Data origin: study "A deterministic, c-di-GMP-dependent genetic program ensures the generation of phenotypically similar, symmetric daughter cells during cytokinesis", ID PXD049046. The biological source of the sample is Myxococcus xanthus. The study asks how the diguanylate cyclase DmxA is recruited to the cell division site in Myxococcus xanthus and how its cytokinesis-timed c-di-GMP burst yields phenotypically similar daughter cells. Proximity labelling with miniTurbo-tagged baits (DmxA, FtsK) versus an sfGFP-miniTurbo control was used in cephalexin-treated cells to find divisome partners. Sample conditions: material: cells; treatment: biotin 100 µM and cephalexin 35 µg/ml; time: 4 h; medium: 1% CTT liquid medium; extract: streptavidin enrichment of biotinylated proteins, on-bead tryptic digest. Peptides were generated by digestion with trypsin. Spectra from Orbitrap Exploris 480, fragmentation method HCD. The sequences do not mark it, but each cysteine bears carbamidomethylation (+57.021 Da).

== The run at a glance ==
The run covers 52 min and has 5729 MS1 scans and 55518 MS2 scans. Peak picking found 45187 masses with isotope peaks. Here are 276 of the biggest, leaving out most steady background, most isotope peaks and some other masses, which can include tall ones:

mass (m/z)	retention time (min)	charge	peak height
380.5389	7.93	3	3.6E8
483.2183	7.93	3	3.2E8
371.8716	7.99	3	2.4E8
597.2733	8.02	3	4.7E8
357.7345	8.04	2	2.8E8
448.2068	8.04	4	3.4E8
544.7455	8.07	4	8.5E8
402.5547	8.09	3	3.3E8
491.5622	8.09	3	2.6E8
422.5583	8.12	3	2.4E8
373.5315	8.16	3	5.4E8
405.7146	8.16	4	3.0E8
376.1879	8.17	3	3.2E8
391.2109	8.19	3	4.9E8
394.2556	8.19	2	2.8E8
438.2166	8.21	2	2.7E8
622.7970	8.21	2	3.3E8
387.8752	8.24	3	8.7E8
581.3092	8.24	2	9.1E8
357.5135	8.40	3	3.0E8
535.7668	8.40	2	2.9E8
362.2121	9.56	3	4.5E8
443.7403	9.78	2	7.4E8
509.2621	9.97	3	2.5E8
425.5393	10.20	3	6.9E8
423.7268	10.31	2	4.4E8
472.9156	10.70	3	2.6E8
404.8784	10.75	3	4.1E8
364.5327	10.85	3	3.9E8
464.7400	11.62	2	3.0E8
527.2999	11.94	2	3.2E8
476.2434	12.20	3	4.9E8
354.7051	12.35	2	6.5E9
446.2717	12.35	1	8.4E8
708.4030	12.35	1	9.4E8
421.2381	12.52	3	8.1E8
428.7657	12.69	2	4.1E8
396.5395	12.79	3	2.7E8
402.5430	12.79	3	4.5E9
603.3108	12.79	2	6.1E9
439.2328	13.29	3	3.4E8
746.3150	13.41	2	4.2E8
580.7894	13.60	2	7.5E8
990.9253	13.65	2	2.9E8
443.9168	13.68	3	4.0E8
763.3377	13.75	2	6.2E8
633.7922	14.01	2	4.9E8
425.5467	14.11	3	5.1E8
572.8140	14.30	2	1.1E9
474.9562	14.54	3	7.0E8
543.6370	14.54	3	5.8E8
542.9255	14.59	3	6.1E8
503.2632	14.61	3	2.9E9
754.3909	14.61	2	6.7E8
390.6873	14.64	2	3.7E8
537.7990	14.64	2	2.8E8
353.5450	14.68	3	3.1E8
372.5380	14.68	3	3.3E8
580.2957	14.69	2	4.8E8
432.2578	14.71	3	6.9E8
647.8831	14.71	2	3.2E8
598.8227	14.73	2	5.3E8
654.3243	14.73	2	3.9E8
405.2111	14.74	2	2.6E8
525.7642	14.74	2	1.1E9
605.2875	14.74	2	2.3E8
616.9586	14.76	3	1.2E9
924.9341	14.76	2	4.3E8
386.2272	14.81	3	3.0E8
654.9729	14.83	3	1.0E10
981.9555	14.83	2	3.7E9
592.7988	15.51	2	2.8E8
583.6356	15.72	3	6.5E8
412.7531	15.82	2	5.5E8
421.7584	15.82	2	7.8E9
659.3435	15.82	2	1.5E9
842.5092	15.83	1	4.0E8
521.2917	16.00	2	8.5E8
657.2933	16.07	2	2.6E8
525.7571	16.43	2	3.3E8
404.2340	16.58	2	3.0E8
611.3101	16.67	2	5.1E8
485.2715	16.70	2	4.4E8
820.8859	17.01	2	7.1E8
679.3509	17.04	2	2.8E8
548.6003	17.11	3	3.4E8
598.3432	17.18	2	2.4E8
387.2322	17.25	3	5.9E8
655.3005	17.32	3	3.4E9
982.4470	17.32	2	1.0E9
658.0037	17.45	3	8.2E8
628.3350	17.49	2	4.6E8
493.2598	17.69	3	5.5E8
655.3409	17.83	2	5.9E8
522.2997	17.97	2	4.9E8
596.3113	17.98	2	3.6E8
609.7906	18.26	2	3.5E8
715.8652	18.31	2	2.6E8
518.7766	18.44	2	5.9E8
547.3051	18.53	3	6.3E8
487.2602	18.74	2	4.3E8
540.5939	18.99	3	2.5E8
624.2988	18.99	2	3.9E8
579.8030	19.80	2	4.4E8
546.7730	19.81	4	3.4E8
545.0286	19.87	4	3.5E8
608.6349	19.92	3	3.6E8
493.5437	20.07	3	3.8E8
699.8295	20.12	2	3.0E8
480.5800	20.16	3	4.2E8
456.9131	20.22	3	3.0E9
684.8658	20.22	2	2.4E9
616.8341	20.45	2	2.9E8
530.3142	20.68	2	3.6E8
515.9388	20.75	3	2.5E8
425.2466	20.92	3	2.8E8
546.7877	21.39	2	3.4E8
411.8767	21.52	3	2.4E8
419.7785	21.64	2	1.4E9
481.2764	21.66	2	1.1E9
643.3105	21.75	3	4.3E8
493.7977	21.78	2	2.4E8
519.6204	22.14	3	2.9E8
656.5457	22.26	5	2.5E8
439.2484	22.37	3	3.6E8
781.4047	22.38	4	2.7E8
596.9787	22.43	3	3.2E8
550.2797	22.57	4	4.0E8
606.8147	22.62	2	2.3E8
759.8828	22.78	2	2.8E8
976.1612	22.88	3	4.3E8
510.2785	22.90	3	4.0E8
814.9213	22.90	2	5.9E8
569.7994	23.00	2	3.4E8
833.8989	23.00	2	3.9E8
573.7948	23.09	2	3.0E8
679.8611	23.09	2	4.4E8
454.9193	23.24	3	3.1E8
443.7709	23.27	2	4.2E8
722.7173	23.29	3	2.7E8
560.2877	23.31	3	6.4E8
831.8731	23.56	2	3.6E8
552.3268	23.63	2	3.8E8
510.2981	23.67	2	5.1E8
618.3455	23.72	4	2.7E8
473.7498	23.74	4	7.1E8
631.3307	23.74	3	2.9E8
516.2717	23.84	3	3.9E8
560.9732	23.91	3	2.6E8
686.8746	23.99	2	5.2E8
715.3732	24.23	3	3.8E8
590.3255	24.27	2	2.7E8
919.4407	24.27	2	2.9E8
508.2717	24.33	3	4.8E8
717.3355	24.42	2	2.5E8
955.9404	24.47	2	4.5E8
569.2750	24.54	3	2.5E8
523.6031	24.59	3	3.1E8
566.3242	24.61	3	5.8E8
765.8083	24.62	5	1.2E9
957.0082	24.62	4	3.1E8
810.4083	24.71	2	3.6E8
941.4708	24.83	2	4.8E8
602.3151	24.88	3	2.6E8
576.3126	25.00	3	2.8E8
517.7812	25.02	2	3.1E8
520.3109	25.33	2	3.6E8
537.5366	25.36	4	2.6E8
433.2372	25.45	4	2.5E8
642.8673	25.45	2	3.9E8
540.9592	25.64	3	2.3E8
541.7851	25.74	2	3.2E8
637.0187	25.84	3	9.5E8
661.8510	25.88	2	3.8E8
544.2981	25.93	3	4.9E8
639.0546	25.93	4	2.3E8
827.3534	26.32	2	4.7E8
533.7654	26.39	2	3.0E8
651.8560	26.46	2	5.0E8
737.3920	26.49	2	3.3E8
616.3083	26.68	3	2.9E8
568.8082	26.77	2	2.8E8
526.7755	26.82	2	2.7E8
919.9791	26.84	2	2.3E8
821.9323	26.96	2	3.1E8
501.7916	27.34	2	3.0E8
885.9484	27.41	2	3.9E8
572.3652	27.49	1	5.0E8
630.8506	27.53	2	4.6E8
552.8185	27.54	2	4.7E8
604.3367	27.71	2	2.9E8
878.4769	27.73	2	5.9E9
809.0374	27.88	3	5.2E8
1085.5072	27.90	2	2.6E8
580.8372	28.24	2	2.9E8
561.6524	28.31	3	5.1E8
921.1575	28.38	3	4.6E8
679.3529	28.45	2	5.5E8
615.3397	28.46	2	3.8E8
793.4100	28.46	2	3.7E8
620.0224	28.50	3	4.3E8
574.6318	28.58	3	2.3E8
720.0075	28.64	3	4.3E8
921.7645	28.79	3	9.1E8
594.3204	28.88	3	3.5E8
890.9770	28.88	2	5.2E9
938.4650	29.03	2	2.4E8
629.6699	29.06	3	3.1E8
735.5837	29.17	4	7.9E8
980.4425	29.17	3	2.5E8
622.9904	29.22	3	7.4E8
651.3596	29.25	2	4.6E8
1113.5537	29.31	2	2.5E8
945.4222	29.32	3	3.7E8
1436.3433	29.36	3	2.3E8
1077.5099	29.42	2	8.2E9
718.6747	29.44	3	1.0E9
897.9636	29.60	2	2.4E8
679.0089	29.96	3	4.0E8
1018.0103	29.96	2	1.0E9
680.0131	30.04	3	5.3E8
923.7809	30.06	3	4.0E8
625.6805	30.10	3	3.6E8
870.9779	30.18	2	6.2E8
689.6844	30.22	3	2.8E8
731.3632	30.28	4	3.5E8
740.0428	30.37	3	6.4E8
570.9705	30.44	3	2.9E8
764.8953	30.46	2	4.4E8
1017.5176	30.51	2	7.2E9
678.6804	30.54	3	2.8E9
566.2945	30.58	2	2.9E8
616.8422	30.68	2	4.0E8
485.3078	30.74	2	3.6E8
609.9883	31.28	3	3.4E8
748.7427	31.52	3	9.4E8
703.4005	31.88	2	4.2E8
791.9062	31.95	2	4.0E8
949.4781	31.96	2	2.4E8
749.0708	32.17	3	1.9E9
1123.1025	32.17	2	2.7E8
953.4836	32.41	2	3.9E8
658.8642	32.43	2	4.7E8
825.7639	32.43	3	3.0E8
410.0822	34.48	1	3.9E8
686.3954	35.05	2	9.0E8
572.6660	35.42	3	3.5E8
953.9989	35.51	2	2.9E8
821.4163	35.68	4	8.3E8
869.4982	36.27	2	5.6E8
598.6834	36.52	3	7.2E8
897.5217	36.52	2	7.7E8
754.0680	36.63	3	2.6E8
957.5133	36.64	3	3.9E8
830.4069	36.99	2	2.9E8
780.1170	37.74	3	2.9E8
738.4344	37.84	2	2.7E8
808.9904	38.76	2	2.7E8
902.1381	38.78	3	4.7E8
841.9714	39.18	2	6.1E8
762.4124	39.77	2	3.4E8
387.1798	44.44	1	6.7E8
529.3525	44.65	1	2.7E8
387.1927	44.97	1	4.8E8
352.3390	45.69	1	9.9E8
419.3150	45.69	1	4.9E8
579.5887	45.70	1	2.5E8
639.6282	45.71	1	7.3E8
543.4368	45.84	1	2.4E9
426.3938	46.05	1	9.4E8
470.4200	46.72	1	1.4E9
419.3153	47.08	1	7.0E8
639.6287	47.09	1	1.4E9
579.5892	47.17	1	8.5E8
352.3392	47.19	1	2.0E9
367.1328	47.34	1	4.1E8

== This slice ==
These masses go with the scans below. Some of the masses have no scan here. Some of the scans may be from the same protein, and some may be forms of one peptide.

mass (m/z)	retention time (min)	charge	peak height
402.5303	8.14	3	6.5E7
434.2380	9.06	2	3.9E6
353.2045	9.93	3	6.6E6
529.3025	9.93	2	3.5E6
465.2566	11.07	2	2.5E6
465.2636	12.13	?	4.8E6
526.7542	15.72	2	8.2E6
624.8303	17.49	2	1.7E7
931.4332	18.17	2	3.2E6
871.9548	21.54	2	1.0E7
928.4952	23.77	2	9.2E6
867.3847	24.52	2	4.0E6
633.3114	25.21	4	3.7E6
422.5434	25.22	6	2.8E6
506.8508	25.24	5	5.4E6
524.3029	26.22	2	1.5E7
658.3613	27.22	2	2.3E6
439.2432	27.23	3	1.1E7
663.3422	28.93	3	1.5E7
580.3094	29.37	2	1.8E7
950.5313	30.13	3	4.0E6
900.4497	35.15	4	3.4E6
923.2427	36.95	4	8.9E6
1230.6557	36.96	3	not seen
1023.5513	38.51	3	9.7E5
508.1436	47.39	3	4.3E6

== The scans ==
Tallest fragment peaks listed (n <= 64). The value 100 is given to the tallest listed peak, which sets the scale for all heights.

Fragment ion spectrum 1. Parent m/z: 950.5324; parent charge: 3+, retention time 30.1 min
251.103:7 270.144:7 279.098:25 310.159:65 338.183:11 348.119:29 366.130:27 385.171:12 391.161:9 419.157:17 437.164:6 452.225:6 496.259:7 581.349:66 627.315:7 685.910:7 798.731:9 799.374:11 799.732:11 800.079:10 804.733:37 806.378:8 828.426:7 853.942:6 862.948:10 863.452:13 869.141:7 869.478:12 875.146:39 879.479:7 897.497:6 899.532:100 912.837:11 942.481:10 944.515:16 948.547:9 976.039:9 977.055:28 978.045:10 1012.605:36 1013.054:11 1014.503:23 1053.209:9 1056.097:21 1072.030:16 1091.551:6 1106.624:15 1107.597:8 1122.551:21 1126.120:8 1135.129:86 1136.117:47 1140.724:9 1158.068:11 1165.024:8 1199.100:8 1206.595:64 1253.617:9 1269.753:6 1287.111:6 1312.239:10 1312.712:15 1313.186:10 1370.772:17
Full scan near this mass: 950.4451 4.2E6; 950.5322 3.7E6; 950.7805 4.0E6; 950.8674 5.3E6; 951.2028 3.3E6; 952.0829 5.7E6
Match: no peptide assigned

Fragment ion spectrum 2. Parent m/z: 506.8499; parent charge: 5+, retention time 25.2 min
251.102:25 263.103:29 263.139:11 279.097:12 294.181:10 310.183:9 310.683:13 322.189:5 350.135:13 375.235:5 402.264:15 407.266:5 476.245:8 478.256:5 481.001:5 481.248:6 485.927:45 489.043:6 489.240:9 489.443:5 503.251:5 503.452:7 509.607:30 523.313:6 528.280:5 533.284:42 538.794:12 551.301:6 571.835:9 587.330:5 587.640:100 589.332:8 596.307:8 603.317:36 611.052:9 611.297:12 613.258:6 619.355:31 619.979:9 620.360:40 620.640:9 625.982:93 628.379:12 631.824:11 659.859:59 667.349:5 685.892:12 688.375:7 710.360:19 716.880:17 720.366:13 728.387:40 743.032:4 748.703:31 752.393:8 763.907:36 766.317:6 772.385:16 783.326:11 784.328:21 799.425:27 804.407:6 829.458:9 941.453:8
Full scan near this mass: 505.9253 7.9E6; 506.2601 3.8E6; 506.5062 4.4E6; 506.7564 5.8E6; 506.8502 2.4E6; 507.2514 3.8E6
Match: AGSADERPDQAGLAHLHEHMLFK (firm, 99%)
Protein: Peptidase, M16 (Pitrilysin) family (MXAN_1141, Q1DD72)
Assigned peaks: 294.181: y2 | 407.266: y3 | 478.256: y12^3 | 503.251: prec-18^5 | 503.452: prec-17^5 | 596.307: y9^2 | 631.824: y10^2 | 667.349: y17^3 | 688.375: y11^2 | 710.360: y18^3 | 716.880: y12^2 | 748.703: y19^3 | 752.393: y13^2 | 772.385: y20^3 | 804.407: y6

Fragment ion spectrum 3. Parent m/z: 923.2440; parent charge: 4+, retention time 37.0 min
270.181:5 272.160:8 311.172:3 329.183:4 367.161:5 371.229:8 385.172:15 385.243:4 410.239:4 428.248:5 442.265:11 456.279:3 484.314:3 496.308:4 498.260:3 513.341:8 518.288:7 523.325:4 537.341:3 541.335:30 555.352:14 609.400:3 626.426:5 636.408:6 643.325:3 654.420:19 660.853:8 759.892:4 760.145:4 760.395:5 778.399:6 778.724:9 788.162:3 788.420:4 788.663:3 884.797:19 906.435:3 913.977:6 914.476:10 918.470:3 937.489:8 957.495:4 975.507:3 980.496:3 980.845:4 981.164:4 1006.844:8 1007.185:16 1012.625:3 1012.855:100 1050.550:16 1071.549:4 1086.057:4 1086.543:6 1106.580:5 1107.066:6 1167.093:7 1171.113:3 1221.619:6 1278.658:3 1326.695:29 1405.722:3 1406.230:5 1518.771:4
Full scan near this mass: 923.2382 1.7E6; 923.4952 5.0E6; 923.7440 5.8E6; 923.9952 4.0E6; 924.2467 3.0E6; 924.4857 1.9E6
Match: AVVTGLLPEGTPLTEAQVHEVLDAVDRAPAAAPPER (good, 90%)
Protein: Peptidase, M16 (Pitrilysin) family (MXAN_1141, Q1DD72)
Assigned peaks: 270.181: b3 | 272.160: int TGL | 311.172: int APAA | 371.229: b4 | 385.172: int PEGT | 385.243: int TGLL | 410.239: b5-18 | 428.248: b5 | 498.260: y4 | 513.341: a6 | 518.288: y10^2 | 523.325: b6-18 | 541.335: b6 | 626.426: a7 | 636.408: b7-18 | 654.420: b7 | 660.853: y13^2 | 884.797: y25^3 | 918.470: y26^3 | 937.489: y27^3 | 957.495: y18^2 | 980.496: y28^3 | 1012.855: y29^3 | 1050.550: y30^3 | 1106.580: y21^2 | 1171.113: y22^2 | 1221.619: y23^2 | 1326.695: y25^2 | 1405.722: y27^2 | 1406.230: b27^2 | 1518.771: y29^2

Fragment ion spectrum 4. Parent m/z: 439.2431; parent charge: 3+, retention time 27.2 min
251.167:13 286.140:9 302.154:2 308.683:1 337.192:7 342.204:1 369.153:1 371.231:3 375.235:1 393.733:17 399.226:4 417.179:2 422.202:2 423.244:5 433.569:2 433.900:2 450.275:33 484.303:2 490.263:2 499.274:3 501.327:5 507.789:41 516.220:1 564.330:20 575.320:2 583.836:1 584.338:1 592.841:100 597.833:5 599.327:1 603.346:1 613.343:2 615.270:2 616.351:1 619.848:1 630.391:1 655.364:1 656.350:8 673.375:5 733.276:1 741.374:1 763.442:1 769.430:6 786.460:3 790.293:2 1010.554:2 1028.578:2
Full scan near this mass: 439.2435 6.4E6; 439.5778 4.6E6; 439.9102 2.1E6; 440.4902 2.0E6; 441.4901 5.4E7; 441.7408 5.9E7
Match: MGLDILGDAVRR (firm, 99%)
Protein: Peptidase, M16 (Pitrilysin) family (MXAN_1141, Q1DD72)
Assigned peaks: 251.167: y4^2 | 286.140: int GLD | 302.154: b3 | 308.683: y5^2 | 337.192: y6^2 | 342.204: int LDI | 393.733: y7^2 | 399.226: int GLDI | 417.179: b4 | 433.569: prec-17^3 | 433.900: prec-17^3+i | 450.275: y8^2 | 484.303: y4-17 | 499.274: y9-17^2 | 501.327: y4 | 507.789: y9^2 | 564.330: y10^2 | 583.836: y11-18^2 | 584.338: y11-18^2+i | 592.841: y11^2 | 599.327: y5-17 | 616.351: y5 | 655.364: y6-18 | 656.350: y6-17 | 673.375: y6 | 769.430: y7-17 | 786.460: y7

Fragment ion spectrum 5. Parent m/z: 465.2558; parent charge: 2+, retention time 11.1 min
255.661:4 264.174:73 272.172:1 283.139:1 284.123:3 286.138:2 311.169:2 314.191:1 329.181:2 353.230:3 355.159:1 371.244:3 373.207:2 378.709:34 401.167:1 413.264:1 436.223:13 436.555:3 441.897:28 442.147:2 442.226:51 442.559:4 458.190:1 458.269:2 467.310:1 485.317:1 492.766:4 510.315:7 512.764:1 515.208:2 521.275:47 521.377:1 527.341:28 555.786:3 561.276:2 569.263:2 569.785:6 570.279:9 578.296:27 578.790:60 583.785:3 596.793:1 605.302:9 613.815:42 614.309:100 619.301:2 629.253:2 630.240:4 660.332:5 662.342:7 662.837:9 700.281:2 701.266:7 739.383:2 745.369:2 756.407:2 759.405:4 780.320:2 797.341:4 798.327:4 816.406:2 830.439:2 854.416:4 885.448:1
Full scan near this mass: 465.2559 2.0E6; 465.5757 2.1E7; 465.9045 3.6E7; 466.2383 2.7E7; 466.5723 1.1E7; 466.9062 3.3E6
Match: VAVSDSPVR (good, 90%)
Protein: Peptidase, M16 (Pitrilysin) family (MXAN_1141, Q1DD72)
Assigned peaks: 353.230: y3-18 | 371.244: y3 | 458.269: y4 | 660.332: y6 | 759.405: y7 | 830.439: y8

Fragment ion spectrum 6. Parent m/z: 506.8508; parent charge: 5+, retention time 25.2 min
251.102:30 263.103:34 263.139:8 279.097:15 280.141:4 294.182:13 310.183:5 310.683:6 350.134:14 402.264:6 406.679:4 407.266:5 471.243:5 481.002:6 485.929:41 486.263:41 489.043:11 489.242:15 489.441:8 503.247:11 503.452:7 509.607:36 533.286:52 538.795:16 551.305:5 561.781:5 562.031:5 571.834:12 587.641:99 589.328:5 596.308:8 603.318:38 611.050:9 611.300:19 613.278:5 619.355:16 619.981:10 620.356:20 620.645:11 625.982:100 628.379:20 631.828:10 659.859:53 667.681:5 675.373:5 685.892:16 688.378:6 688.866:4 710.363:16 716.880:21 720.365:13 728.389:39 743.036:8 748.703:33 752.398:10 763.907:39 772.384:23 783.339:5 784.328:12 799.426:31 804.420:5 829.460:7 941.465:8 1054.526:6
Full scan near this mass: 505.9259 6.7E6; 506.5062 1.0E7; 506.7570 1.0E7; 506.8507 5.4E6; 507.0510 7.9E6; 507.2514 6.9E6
The same precursor as scan 2 and at about the same time. Recurring here: scan 2's y3, y9^2, y10^2, y12^2, y13^2, y18^3, y19^3 and y20^3.
Match: AGSADERPDQAGLAHLHEHMLFK (firm, 99%)
Protein: Peptidase, M16 (Pitrilysin) family (MXAN_1141, Q1DD72)
Assigned peaks: 294.182: y2 | 407.266: y3 | 503.247: prec-18^5 | 503.452: prec-17^5 | 596.308: y9^2 | 631.828: y10^2 | 675.373: y5 | 710.363: y18^3 | 716.880: y12^2 | 748.703: y19^3 | 752.398: y13^2 | 772.384: y20^3 | 941.465: y7

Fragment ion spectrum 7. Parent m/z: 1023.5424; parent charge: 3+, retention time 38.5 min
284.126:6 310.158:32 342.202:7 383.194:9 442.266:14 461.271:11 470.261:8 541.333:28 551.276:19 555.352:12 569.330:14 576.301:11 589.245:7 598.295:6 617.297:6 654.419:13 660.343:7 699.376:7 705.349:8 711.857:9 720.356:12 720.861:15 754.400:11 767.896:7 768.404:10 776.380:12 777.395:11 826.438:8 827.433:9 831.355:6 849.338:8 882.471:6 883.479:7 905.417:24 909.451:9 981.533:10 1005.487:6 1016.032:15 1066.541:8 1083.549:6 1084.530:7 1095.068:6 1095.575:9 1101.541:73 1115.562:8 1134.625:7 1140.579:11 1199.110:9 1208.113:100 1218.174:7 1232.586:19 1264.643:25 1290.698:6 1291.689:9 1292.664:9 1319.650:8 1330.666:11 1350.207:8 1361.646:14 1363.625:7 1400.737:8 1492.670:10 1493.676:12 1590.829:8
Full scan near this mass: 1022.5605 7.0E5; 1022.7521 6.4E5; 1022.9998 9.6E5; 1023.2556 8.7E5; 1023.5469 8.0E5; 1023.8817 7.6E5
Against scan 3, this peptide measures about 621.34 Da lighter. Shared peaks include scan 3's b6 and b7. Moved by the same mass, divided by the ion's charge: that scan's y25^2 to 1016.032 (y19^2 here), y27^2 to 1095.068 (y21^2 here), y29^2 to 1208.113 (y23^2 here).
Match: AVVTGLLPEGTPLTEAQVHEVLDAVDRAPA (good, 90%)
Protein: Peptidase, M16 (Pitrilysin) family (MXAN_1141, Q1DD72)
Assigned peaks: 284.126: int PEG | 342.202: int EVL | 541.333: b6 | 654.419: b7 | 699.376: y7 | 1016.032: y19^2 | 1066.541: y20^2 | 1095.068: y21^2 | 1095.575: y21^2+i | 1199.110: y23-18^2 | 1208.113: y23^2 | 1264.643: y24^2 | 1292.664: y12 | 1590.829: y15

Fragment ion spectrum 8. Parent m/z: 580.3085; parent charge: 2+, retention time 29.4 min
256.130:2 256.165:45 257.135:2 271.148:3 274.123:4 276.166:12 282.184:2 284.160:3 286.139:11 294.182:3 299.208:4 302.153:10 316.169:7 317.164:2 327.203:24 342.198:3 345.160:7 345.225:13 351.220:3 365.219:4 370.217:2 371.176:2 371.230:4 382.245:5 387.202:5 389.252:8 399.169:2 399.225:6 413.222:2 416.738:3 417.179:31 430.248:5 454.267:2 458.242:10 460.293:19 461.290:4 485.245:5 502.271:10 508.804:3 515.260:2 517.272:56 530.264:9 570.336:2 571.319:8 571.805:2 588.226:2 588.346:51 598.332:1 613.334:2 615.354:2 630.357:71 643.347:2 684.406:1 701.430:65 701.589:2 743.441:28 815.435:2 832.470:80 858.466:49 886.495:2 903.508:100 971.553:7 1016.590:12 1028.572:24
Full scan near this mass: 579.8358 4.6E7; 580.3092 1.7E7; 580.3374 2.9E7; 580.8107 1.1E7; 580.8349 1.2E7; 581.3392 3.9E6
Against scan 4, this peptide measures about 156.11 Da lighter. The peaks in common include that scan's b3 and b4. Shifted by that mass: scan 4's y4 to 345.225 (y3 here), y6 to 517.272 (y5 here), y7 to 630.357 (y6 here).
Match: MGLDILGDAVR (firm, 99%)
Protein: Peptidase, M16 (Pitrilysin) family (MXAN_1141, Q1DD72)
Assigned peaks: 286.139: int GLD | 302.153: b3 | 345.225: y3 | 399.169: b4-18 | 399.225: int GLDI | 417.179: b4 | 502.271: a5 | 517.272: y5 | 530.264: b5 | 613.334: y6-17 | 615.354: a6 | 630.357: y6 | 643.347: b6 | 743.441: y7 | 858.466: y8 | 971.553: y9 | 1028.572: y10
Probably mixed in: AAIAMIQALTR (2+, m/z 579.84): 256.165: b3 | 276.166: y2 | 327.203: b4 | 389.252: y3 | 458.242: b5 | 588.346: y5 | 701.430: y6 | 832.470: y7 | 903.508: y8 | 1016.590: y9

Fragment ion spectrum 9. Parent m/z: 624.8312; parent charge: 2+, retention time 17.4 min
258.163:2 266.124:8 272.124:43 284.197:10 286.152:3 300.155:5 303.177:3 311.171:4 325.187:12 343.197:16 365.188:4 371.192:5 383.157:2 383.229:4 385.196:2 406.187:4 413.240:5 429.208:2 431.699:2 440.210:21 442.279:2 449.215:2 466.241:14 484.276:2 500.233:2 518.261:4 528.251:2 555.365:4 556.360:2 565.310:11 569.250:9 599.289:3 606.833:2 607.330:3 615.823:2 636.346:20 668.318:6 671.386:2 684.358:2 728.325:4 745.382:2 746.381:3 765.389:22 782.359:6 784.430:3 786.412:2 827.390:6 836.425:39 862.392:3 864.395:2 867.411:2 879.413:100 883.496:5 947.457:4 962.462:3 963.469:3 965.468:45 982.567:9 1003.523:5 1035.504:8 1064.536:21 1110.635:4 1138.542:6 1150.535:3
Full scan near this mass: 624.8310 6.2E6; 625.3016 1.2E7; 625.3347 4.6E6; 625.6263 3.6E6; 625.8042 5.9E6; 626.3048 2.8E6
Match: ALVEAEAVYQR (firm, 99%)
Protein: Peptidase, M16 (Pitrilysin) family (MXAN_1141, Q1DD72)
Assigned peaks: 284.197: b3 | 286.152: y2-17 | 300.155: int VEA | 303.177: y2 | 413.240: b4 | 449.215: y3-17 | 466.241: y3 | 484.276: b5 | 565.310: y4 | 615.823: prec-18^2 | 636.346: y5 | 684.358: b7 | 765.389: y6 | 836.425: y7 | 947.457: y8-18 | 965.468: y8 | 1064.536: y9
Probably mixed in: VDGVPNVYACR (2+, m/z 625.30): 272.124: b3 | 371.192: b4 | 406.187: y3 | 569.250: y4 | 668.318: y5 | 782.359: y6 | 879.413: y7 | 1035.504: y9 | 1150.535: y10

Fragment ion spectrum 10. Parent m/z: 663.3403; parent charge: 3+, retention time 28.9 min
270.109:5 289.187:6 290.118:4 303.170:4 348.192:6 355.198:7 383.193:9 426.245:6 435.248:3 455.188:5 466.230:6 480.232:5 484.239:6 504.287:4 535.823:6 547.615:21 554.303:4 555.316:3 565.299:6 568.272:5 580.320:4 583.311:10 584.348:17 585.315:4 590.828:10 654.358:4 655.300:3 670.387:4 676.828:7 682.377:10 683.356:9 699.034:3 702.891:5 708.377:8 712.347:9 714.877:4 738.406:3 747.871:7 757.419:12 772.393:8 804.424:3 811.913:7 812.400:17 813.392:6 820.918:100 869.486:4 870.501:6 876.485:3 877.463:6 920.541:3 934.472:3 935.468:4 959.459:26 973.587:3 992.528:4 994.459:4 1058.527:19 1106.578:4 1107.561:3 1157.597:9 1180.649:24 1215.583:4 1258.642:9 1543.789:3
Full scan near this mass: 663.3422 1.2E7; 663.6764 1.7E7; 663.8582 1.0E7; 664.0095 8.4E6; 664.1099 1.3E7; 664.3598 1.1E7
Match: YALPN(deam)GLTVVFEEQHAAK (firm, 99%)
Protein: Peptidase, M16 (Pitrilysin) family (MXAN_1141, Q1DD72)
Assigned peaks: 270.109: int PN(deam)G | 289.187: y3 | 348.192: b3 | 383.193: int LPN(deam)G | 426.245: y4 | 480.232: y8^2 | 484.239: int PN(deam)GLT | 547.615: y15^3 | 554.303: y5 | 583.311: int PN(deam)GLTV | 683.356: y6 | 714.877: y13^2 | 772.393: y14^2 | 811.913: y15-18^2 | 812.400: y7 | 820.918: y15^2 | 877.463: y16^2 | 959.459: y8 | 1058.527: y9 | 1157.597: y10 | 1258.642: y11 | 1543.789: y14

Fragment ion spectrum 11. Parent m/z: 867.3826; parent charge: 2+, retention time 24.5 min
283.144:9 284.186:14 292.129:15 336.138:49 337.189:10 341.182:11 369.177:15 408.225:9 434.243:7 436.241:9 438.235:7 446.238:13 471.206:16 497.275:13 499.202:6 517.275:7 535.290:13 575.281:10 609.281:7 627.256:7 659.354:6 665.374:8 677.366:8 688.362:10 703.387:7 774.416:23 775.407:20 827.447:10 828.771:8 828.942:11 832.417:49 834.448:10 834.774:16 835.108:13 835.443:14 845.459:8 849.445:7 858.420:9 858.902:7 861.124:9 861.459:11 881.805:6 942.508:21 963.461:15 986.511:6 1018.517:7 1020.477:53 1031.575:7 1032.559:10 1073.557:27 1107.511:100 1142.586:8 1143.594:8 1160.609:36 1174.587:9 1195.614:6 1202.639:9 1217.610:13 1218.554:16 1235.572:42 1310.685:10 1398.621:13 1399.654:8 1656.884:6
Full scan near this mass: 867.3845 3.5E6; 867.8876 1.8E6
Match: MGFYQSGMGSLEAEAR (firm, 99%)
Protein: Peptidase, M16 (Pitrilysin) family (MXAN_1141, Q1DD72)
Assigned peaks: 292.129: int YQ | 336.138: b3 | 446.238: y4 | 471.206: a4 | 499.202: b4 | 575.281: y5 | 609.281: y12-18^2 | 627.256: b5 | 688.362: y6 | 775.407: y7 | 832.417: y8 | 963.461: y9 | 1020.477: y10 | 1107.511: y11 | 1218.554: y12-17 | 1235.572: y12 | 1398.621: y13

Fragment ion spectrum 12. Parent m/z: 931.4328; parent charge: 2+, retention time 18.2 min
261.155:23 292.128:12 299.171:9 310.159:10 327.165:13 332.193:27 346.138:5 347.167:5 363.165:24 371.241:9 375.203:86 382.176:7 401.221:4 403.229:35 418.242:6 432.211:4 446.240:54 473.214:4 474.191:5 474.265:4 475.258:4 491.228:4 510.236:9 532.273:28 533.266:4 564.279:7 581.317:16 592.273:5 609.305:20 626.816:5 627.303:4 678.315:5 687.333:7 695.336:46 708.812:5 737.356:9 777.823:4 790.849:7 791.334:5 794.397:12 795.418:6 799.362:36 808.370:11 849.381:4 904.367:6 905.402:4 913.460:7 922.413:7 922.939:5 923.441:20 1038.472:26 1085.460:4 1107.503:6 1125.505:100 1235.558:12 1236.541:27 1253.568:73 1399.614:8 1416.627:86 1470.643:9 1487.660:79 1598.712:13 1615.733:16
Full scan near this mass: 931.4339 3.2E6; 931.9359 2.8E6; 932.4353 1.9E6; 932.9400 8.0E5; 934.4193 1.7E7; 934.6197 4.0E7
Relative to scan 11, this peptide measures about 128.10 Da heavier. The peaks in common include scan 11's y4, y11 and y12. Moved by the same mass: scan 11's b4 to 627.303 (b5 here).
Match: KMGFYQSGMGSLEAEAR (fair, 70%)
Protein: Peptidase, M16 (Pitrilysin) family (MXAN_1141, Q1DD72), if the peptide is right
Assigned peaks: 375.203: y3 | 446.240: y4 | 627.303: b5 | 708.812: b13^2 | 737.356: b6-18 | 922.413: prec-18^2 | 1107.503: y11 | 1235.558: y12 | 1399.614: b13-17 | 1416.627: b13 | 1470.643: b14-17 | 1487.660: b14 | 1598.712: b15-18

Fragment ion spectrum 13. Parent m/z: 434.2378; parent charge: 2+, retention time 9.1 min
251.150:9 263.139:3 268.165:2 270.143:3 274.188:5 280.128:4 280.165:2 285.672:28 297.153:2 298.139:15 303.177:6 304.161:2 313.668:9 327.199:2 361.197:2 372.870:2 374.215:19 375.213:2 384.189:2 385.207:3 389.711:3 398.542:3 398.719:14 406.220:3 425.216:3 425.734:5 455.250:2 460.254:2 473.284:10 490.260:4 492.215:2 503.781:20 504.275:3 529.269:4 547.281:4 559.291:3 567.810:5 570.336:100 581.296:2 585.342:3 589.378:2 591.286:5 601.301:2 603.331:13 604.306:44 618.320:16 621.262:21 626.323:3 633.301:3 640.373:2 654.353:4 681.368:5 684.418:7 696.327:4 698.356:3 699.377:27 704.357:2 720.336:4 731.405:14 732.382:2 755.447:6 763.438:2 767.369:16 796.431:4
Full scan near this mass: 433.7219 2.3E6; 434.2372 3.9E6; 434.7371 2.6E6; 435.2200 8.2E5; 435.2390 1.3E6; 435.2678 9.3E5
Match: APEPVAAGR (firm, 99%)
Protein: Peptidase, M16 (Pitrilysin) family (MXAN_1141, Q1DD72)
Assigned peaks: 268.165: int PVA | 270.143: a3 | 280.128: b3-18 | 285.672: y6^2 | 298.139: b3 | 303.177: y3 | 374.215: y4 | 389.711: y8-18^2 | 398.719: y8^2 | 473.284: y5 | 570.336: y6 | 618.320: b7-18 | 681.368: y7-18 | 699.377: y7 | 796.431: y8
Probably mixed in: VYGSGEVR (2+, m/z 433.72): 263.139: b2 | 274.188: y2 | 460.254: y4 | 547.281: y5 | 604.306: y6 | 767.369: y7

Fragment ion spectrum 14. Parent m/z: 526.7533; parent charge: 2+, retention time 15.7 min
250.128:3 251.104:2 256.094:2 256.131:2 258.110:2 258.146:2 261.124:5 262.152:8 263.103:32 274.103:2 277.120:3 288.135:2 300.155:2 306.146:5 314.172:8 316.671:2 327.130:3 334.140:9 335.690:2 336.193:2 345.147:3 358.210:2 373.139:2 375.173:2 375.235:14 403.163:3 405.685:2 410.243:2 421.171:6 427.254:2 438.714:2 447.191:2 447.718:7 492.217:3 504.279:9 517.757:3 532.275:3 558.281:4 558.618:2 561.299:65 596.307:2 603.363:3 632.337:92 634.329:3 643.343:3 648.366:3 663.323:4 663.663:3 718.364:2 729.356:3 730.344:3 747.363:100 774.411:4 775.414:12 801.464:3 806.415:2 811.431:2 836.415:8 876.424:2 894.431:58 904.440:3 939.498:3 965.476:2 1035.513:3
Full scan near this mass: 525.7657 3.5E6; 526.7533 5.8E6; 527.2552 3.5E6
Match: SAFDAGELSR (firm, 99%)
Protein: Peptidase, M16 (Pitrilysin) family (MXAN_1141, Q1DD72)
Assigned peaks: 258.110: int AGE | 262.152: y2 | 263.103: int FD | 288.135: b3-18 | 300.155: int GEL | 306.146: b3 | 316.671: y6^2 | 334.140: int AFD | 358.210: y3-17 | 375.235: y3 | 403.163: b4-18 | 421.171: b4 | 438.714: y8-18^2 | 447.718: y8^2 | 492.217: b5 | 504.279: y4 | 517.757: prec-18^2 | 561.299: y5 | 632.337: y6 | 729.356: y7-18 | 730.344: y7-17 | 747.363: y7 | 876.424: y8-18 | 894.431: y8 | 965.476: y9

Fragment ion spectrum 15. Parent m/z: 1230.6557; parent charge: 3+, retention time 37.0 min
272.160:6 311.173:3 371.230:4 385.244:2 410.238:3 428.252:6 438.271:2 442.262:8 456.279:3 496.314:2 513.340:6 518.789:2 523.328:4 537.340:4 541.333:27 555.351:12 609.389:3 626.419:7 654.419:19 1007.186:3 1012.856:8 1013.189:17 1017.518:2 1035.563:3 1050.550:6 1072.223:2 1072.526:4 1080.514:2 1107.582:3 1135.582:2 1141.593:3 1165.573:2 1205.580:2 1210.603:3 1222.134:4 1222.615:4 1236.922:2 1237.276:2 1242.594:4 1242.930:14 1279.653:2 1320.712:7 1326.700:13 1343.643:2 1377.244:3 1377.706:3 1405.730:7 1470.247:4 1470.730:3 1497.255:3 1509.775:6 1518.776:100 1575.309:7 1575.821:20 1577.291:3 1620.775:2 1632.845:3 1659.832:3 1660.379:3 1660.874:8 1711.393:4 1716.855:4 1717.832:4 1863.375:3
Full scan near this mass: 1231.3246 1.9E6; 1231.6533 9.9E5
The same neutral mass as scan 3, in a different charge state and at about the same time. The peaks in common include scan 3's b4, b5, b6, b7, y25^2, y27^2 and y29^2.
Match: AVVTGLLPEGTPLTEAQVHEVLDAVDRAPAAAPPER (good, 90%)
Protein: Peptidase, M16 (Pitrilysin) family (MXAN_1141, Q1DD72)
Assigned peaks: 272.160: int TGL | 311.173: int APAA | 371.230: b4 | 385.244: int TGLL | 410.238: b5-18 | 428.252: b5 | 513.340: a6 | 523.328: b6-18 | 541.333: b6 | 654.419: b7 | 1035.563: y10 | 1320.712: y13 | 1326.700: y25^2 | 1405.730: y27^2 | 1470.247: y28^2 | 1509.775: y29-18^2 | 1518.776: y29^2 | 1575.309: y30^2 | 1575.821: y30^2+i | 1660.379: y32^2 | 1660.874: b17-17

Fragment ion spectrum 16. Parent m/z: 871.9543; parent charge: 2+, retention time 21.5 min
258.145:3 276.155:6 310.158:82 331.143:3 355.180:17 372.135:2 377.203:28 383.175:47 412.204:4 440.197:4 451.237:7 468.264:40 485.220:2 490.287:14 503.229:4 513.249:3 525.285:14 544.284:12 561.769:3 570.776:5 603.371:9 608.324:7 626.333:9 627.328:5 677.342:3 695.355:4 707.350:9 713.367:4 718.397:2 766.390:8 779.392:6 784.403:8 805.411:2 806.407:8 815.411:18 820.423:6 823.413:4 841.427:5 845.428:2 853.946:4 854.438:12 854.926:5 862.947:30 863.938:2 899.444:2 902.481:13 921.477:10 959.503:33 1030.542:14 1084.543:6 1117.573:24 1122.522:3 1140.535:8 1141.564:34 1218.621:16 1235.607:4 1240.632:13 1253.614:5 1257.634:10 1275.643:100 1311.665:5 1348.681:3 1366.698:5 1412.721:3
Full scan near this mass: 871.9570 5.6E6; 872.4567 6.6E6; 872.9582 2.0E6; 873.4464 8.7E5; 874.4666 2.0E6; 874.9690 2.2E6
Match: LK(bio)GTSAGPSDIITEK (good, 90%)
Protein: Peptidase, M16 (Pitrilysin) family (MXAN_1141, Q1DD72)
Assigned peaks: 258.145: y2-18 | 276.155: y2 | 377.203: y3 | 412.204: int K(bio)G | 451.237: b2-17 | 468.264: b2 | 490.287: y4 | 513.249: int K(bio)GT | 525.285: b3 | 561.769: b10-18^2 | 570.776: b10^2 | 603.371: y5 | 608.324: b4-18 | 626.333: b4 | 695.355: b5-18 | 713.367: b5 | 718.397: y6 | 766.390: b6-18 | 784.403: b6 | 806.407: y14-18^2 | 815.411: y14^2 | 823.413: b7-18 | 841.427: b7 | 862.947: prec-18^2 | 902.481: y8 | 959.503: y9 | 1030.542: y10 | 1117.573: y11 | 1122.522: b10-18 | 1140.535: b10 | 1218.621: y12 | 1235.607: b11-18 | 1253.614: b11 | 1257.634: y13-18 | 1275.643: y13 | 1348.681: b12-18 | 1366.698: b12

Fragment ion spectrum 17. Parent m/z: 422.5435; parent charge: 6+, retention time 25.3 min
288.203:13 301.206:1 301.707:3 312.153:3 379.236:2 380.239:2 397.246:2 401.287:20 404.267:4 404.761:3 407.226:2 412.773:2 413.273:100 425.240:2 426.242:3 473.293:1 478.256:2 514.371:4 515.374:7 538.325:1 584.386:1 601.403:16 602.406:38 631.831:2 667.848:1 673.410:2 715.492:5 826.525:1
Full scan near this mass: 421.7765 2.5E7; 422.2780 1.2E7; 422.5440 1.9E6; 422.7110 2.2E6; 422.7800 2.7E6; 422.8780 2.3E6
Match: AGSADERPDQAGLAHLHEHMLFK (tentative, 60%)
Protein: Peptidase, M16 (Pitrilysin) family (MXAN_1141, Q1DD72), if the peptide is right
Assigned peaks: 478.256: y12^3 | 631.831: y10^2

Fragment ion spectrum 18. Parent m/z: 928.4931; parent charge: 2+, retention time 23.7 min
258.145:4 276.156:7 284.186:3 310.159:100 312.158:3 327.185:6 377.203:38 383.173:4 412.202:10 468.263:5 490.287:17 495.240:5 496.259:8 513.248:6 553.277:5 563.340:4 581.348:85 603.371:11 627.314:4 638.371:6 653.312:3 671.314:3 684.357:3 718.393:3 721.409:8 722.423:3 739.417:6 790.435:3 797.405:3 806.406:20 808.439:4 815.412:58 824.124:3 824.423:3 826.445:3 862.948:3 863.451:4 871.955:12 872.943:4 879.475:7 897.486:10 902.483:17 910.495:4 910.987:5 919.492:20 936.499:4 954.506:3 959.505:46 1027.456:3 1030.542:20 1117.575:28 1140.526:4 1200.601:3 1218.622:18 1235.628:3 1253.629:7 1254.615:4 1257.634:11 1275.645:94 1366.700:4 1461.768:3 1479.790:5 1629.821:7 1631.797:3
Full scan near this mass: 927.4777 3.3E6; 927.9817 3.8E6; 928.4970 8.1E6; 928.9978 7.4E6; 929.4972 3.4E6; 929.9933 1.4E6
Against scan 16, the neutral mass is about 113.08 Da heavier. Shared peaks include that scan's y6, y8, y9, y10, y11, y12, y13 and y14^2. Shifted by that mass: scan 16's b2 to 581.348 (b3 here), b3 to 638.371 (b4 here), b4 to 739.417 (b5 here), b5 to 826.445 (b6 here), b6 to 897.486 (b7 here).
Match: ILK(bio)GTSAGPSDIITEK (good, 90%)
Protein: Peptidase, M16 (Pitrilysin) family (MXAN_1141, Q1DD72)
Assigned peaks: 258.145: y2-18 | 276.156: y2 | 377.203: y3 | 412.202: int K(bio)G | 468.263: int LK(bio) | 490.287: y4 | 495.240: int K(bio)GT-18 | 513.248: int K(bio)GT | 563.340: b3-18 | 581.348: b3 | 603.371: y5 | 627.314: b11^2 | 638.371: b4 | 718.393: y6 | 721.409: b5-18 | 739.417: b5 | 806.406: y14-18^2 | 808.439: b6-18 | 815.412: y14^2 | 826.445: b6 | 862.948: y15-18^2 | 863.451: y15-18^2+i | 871.955: y15^2 | 879.475: b7-18 | 897.486: b7 | 902.483: y8 | 919.492: prec-18^2 | 936.499: b8-18 | 954.506: b8 | 959.505: y9 | 1030.542: y10 | 1117.575: y11 | 1200.601: y12-18 | 1218.622: y12 | 1253.629: b11 | 1257.634: y13-18 | 1275.645: y13 | 1366.700: b12 | 1461.768: b13-18 | 1479.790: b13 | 1629.821: y14

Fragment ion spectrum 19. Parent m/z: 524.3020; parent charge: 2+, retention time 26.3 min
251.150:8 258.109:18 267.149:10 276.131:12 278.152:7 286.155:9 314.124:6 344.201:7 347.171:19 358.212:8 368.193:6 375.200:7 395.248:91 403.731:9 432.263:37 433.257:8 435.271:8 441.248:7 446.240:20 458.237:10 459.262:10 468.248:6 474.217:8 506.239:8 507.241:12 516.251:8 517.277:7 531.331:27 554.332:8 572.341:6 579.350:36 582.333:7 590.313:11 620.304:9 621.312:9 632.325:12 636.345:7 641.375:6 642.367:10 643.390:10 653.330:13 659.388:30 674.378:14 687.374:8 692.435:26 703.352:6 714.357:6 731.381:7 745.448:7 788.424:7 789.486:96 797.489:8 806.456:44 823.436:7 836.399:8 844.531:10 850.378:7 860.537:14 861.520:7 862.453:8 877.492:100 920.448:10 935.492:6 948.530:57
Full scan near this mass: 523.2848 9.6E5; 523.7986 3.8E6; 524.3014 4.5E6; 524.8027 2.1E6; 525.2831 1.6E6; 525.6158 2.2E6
Match: VAAFQVWVK (firm, 99%)
Protein: Peptidase, M16 (Pitrilysin) family (MXAN_1141, Q1DD72)
Assigned peaks: 347.171: int AFQ | 375.200: int FQV | 403.731: y6^2 | 432.263: y3 | 446.240: int AFQV | 517.277: b5 | 531.331: y4 | 642.367: y5-17 | 659.388: y5 | 806.456: y6 | 877.492: y7 | 948.530: y8
Probably mixed in: IFEPFFTTKPEGR (3+, m/z 523.61): 458.237: y4 | 687.374: y6 | 788.424: y7 | 935.492: y8

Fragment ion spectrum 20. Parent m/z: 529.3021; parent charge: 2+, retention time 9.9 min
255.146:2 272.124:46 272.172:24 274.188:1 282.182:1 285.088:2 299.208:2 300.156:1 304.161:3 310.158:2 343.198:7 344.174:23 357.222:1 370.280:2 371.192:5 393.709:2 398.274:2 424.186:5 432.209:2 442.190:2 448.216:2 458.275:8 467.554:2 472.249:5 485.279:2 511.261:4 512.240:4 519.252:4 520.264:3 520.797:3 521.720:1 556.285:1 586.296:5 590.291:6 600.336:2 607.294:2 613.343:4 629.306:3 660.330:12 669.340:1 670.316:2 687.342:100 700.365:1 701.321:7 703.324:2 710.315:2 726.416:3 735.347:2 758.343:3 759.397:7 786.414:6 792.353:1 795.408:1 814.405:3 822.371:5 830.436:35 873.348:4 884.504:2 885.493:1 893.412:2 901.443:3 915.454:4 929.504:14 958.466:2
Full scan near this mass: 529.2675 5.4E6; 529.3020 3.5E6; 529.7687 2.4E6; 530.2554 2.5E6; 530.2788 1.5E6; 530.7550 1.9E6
Compared with scan 5, the neutral mass is about 128.09 Da heavier. Recurring here: that scan's y4, y6, y7 and y8.
Match: KVAVSDSPVR (firm, 99%)
Protein: Peptidase, M16 (Pitrilysin) family (MXAN_1141, Q1DD72)
Assigned peaks: 274.188: y2 | 282.182: b3-17 | 299.208: b3 | 370.280: a4 | 371.192: y7-18^2 | 398.274: b4 | 458.275: y4 | 520.797: prec-17^2 | 600.336: b6 | 660.330: y6 | 759.397: y7 | 830.436: y8 | 929.504: y9
Probably mixed in: TGSLDNPAER (2+, m/z 530.26): 304.161: y2 | 472.249: y4 | 586.296: y5 | 701.321: y6 | 814.405: y7 | 901.443: y8

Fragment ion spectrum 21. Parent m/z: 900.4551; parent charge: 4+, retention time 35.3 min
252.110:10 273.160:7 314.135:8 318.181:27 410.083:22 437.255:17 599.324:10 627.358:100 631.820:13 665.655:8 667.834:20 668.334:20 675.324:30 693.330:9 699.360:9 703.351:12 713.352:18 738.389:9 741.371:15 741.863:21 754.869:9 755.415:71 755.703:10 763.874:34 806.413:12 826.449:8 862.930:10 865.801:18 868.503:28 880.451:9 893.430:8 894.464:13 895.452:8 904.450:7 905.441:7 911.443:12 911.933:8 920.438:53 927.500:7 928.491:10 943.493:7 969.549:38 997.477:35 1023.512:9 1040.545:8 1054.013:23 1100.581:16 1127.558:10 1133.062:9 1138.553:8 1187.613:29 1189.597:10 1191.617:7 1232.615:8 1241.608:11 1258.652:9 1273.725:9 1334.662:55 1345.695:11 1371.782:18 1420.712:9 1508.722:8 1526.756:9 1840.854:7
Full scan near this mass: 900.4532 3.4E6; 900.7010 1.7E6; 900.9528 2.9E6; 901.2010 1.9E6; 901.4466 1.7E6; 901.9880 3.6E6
Match: HNLVNDIHTFAYTPTDPGLFSASMTLQPANAVR (good, 90%)
Protein: Peptidase, M16 (Pitrilysin) family (MXAN_1141, Q1DD72)
Assigned peaks: 252.110: b2 | 314.135: int PTD | 318.181: int GLF | 627.358: y6 | 631.820: b11^2 | 675.324: b6-18 | 693.330: b6 | 713.352: b12^2 | 738.389: y7-17 | 754.869: b13-18^2 | 755.415: y7 | 763.874: b13^2 | 806.413: b7 | 862.930: b15^2 | 868.503: y8 | 880.451: y17^2 | 911.443: b16-18^2 | 911.933: b16-17^2 | 920.438: b16^2 | 943.493: b8 | 969.549: y9 | 997.477: b18^2 | 1054.013: b19^2 | 1100.581: y10 | 1127.558: b20^2 | 1187.613: y11 | 1241.608: y12-17 | 1258.652: y12 | 1345.695: y13 | 1508.722: b13-18 | 1526.756: b13

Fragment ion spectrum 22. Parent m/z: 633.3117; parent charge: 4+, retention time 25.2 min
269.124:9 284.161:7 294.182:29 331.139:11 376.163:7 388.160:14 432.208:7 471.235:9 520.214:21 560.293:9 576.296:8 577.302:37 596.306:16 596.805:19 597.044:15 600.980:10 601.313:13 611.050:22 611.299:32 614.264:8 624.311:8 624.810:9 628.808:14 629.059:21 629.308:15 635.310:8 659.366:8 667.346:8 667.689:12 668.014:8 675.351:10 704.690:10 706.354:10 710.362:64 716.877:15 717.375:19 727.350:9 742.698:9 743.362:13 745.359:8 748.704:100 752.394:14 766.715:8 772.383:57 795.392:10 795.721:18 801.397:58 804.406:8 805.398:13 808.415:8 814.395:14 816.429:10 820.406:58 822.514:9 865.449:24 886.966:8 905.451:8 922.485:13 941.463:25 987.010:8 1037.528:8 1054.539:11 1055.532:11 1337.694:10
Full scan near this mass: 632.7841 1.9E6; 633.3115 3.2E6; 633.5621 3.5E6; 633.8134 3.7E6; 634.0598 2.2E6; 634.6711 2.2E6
Same neutral mass as scan 6, at another charge and at about the same time. Shared peaks include scan 6's y2, y7, y9^2, y12^2, y13^2, y18^3, y19^3 and y20^3.
Match: AGSADERPDQAGLAHLHEHMLFK (firm, 99%)
Protein: Peptidase, M16 (Pitrilysin) family (MXAN_1141, Q1DD72)
Assigned peaks: 269.124: b4-18 | 294.182: y2 | 471.235: y7^2 | 596.306: y9^2 | 596.805: y9^2+i | 628.808: prec-18^4 | 629.059: prec-17^4 | 629.308: prec-17^4+i | 667.346: y17^3 | 710.362: y18^3 | 716.877: y12^2 | 717.375: y12^2+i | 748.704: y19^3 | 752.394: y13^2 | 772.383: y20^3 | 795.392: b16^2 | 801.397: y21^3 | 804.406: y6 | 816.429: y14^2 | 820.406: y22^3 | 922.485: y16^2 | 941.463: y7 | 1037.528: y8-17 | 1054.539: y8

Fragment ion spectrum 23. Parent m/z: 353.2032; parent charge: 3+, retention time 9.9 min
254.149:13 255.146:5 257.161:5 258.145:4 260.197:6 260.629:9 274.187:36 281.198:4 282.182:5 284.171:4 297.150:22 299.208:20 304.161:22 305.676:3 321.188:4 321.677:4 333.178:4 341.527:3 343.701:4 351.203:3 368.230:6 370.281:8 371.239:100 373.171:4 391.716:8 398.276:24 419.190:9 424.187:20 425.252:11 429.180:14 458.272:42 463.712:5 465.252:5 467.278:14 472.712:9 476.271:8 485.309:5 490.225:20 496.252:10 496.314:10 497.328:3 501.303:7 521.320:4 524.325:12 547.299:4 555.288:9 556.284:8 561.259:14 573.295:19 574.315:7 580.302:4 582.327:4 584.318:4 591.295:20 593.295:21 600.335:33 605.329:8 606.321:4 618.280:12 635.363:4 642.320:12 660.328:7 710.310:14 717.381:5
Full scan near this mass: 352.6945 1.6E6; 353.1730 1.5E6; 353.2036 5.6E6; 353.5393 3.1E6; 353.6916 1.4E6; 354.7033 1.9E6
The same neutral mass as scan 20, at another charge and at about the same time. Shared peaks include that scan's b3, b4, b6, y2, y4 and y6.
Match: KVAVSDSPVR (firm, 99%)
Protein: Peptidase, M16 (Pitrilysin) family (MXAN_1141, Q1DD72)
Assigned peaks: 257.161: y2-17 | 258.145: int AVS | 274.187: y2 | 281.198: b3-18 | 282.182: b3-17 | 299.208: b3 | 370.281: a4 | 371.239: y3 | 373.171: int AVSD | 398.276: b4 | 458.272: y4 | 465.252: y9^2 | 485.309: b5 | 555.288: y5-18 | 573.295: y5 | 582.327: b6-18 | 600.335: b6 | 642.320: y6-18 | 660.328: y6

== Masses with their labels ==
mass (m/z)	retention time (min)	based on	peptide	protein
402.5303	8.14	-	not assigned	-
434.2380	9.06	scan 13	APEPVAAGR	Peptidase, M16 (Pitrilysin) family (Q1DD72)
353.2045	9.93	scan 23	KVAVSDSPVR	Peptidase, M16 (Pitrilysin) family (Q1DD72)
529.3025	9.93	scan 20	KVAVSDSPVR	Peptidase, M16 (Pitrilysin) family (Q1DD72)
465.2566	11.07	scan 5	VAVSDSPVR	Peptidase, M16 (Pitrilysin) family (Q1DD72)
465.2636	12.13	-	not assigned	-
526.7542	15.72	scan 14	SAFDAGELSR	Peptidase, M16 (Pitrilysin) family (Q1DD72)
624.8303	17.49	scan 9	ALVEAEAVYQR	Peptidase, M16 (Pitrilysin) family (Q1DD72)
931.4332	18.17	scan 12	KMGFYQSGMGSLEAEAR (uncertain)	Peptidase, M16 (Pitrilysin) family (Q1DD72), if the peptide is right
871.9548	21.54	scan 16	LK(bio)GTSAGPSDIITEK	Peptidase, M16 (Pitrilysin) family (Q1DD72)
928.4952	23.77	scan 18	ILK(bio)GTSAGPSDIITEK	Peptidase, M16 (Pitrilysin) family (Q1DD72)
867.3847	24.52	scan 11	MGFYQSGMGSLEAEAR	Peptidase, M16 (Pitrilysin) family (Q1DD72)
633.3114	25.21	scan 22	AGSADERPDQAGLAHLHEHMLFK	Peptidase, M16 (Pitrilysin) family (Q1DD72)
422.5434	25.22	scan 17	AGSADERPDQAGLAHLHEHMLFK (uncertain)	Peptidase, M16 (Pitrilysin) family (Q1DD72), if the peptide is right
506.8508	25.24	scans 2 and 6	AGSADERPDQAGLAHLHEHMLFK	Peptidase, M16 (Pitrilysin) family (Q1DD72)
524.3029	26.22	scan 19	VAAFQVWVK	Peptidase, M16 (Pitrilysin) family (Q1DD72)
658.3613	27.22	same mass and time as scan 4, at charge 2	MGLDILGDAVRR	Peptidase, M16 (Pitrilysin) family (Q1DD72)
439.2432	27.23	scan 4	MGLDILGDAVRR	Peptidase, M16 (Pitrilysin) family (Q1DD72)
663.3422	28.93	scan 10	YALPN(deam)GLTVVFEEQHAAK	Peptidase, M16 (Pitrilysin) family (Q1DD72)
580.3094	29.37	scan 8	MGLDILGDAVR	Peptidase, M16 (Pitrilysin) family (Q1DD72)
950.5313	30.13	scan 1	not assigned	-
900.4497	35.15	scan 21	HNLVNDIHTFAYTPTDPGLFSASMTLQPANAVR	Peptidase, M16 (Pitrilysin) family (Q1DD72)
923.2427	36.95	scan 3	AVVTGLLPEGTPLTEAQVHEVLDAVDRAPAAAPPER	Peptidase, M16 (Pitrilysin) family (Q1DD72)
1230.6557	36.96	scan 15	AVVTGLLPEGTPLTEAQVHEVLDAVDRAPAAAPPER	Peptidase, M16 (Pitrilysin) family (Q1DD72)
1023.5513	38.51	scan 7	AVVTGLLPEGTPLTEAQVHEVLDAVDRAPA	Peptidase, M16 (Pitrilysin) family (Q1DD72)
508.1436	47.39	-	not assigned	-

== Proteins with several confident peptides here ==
- Scans 2, 3, 4, 5, 6, 7, 8, 9, 10, 11, 13, 14, 15, 16, 18, 19, 20, 21, 22 and 23: 16 peptides of Peptidase, M16 (Pitrilysin) family (MXAN_1141, Q1DD72). These scans cover residues 72-121, 164-185, 287-295, 349-381, 408-418, 428-443, 469-504 and 508-533 of its 934 residues. Scans 12 and 17 may belong here too.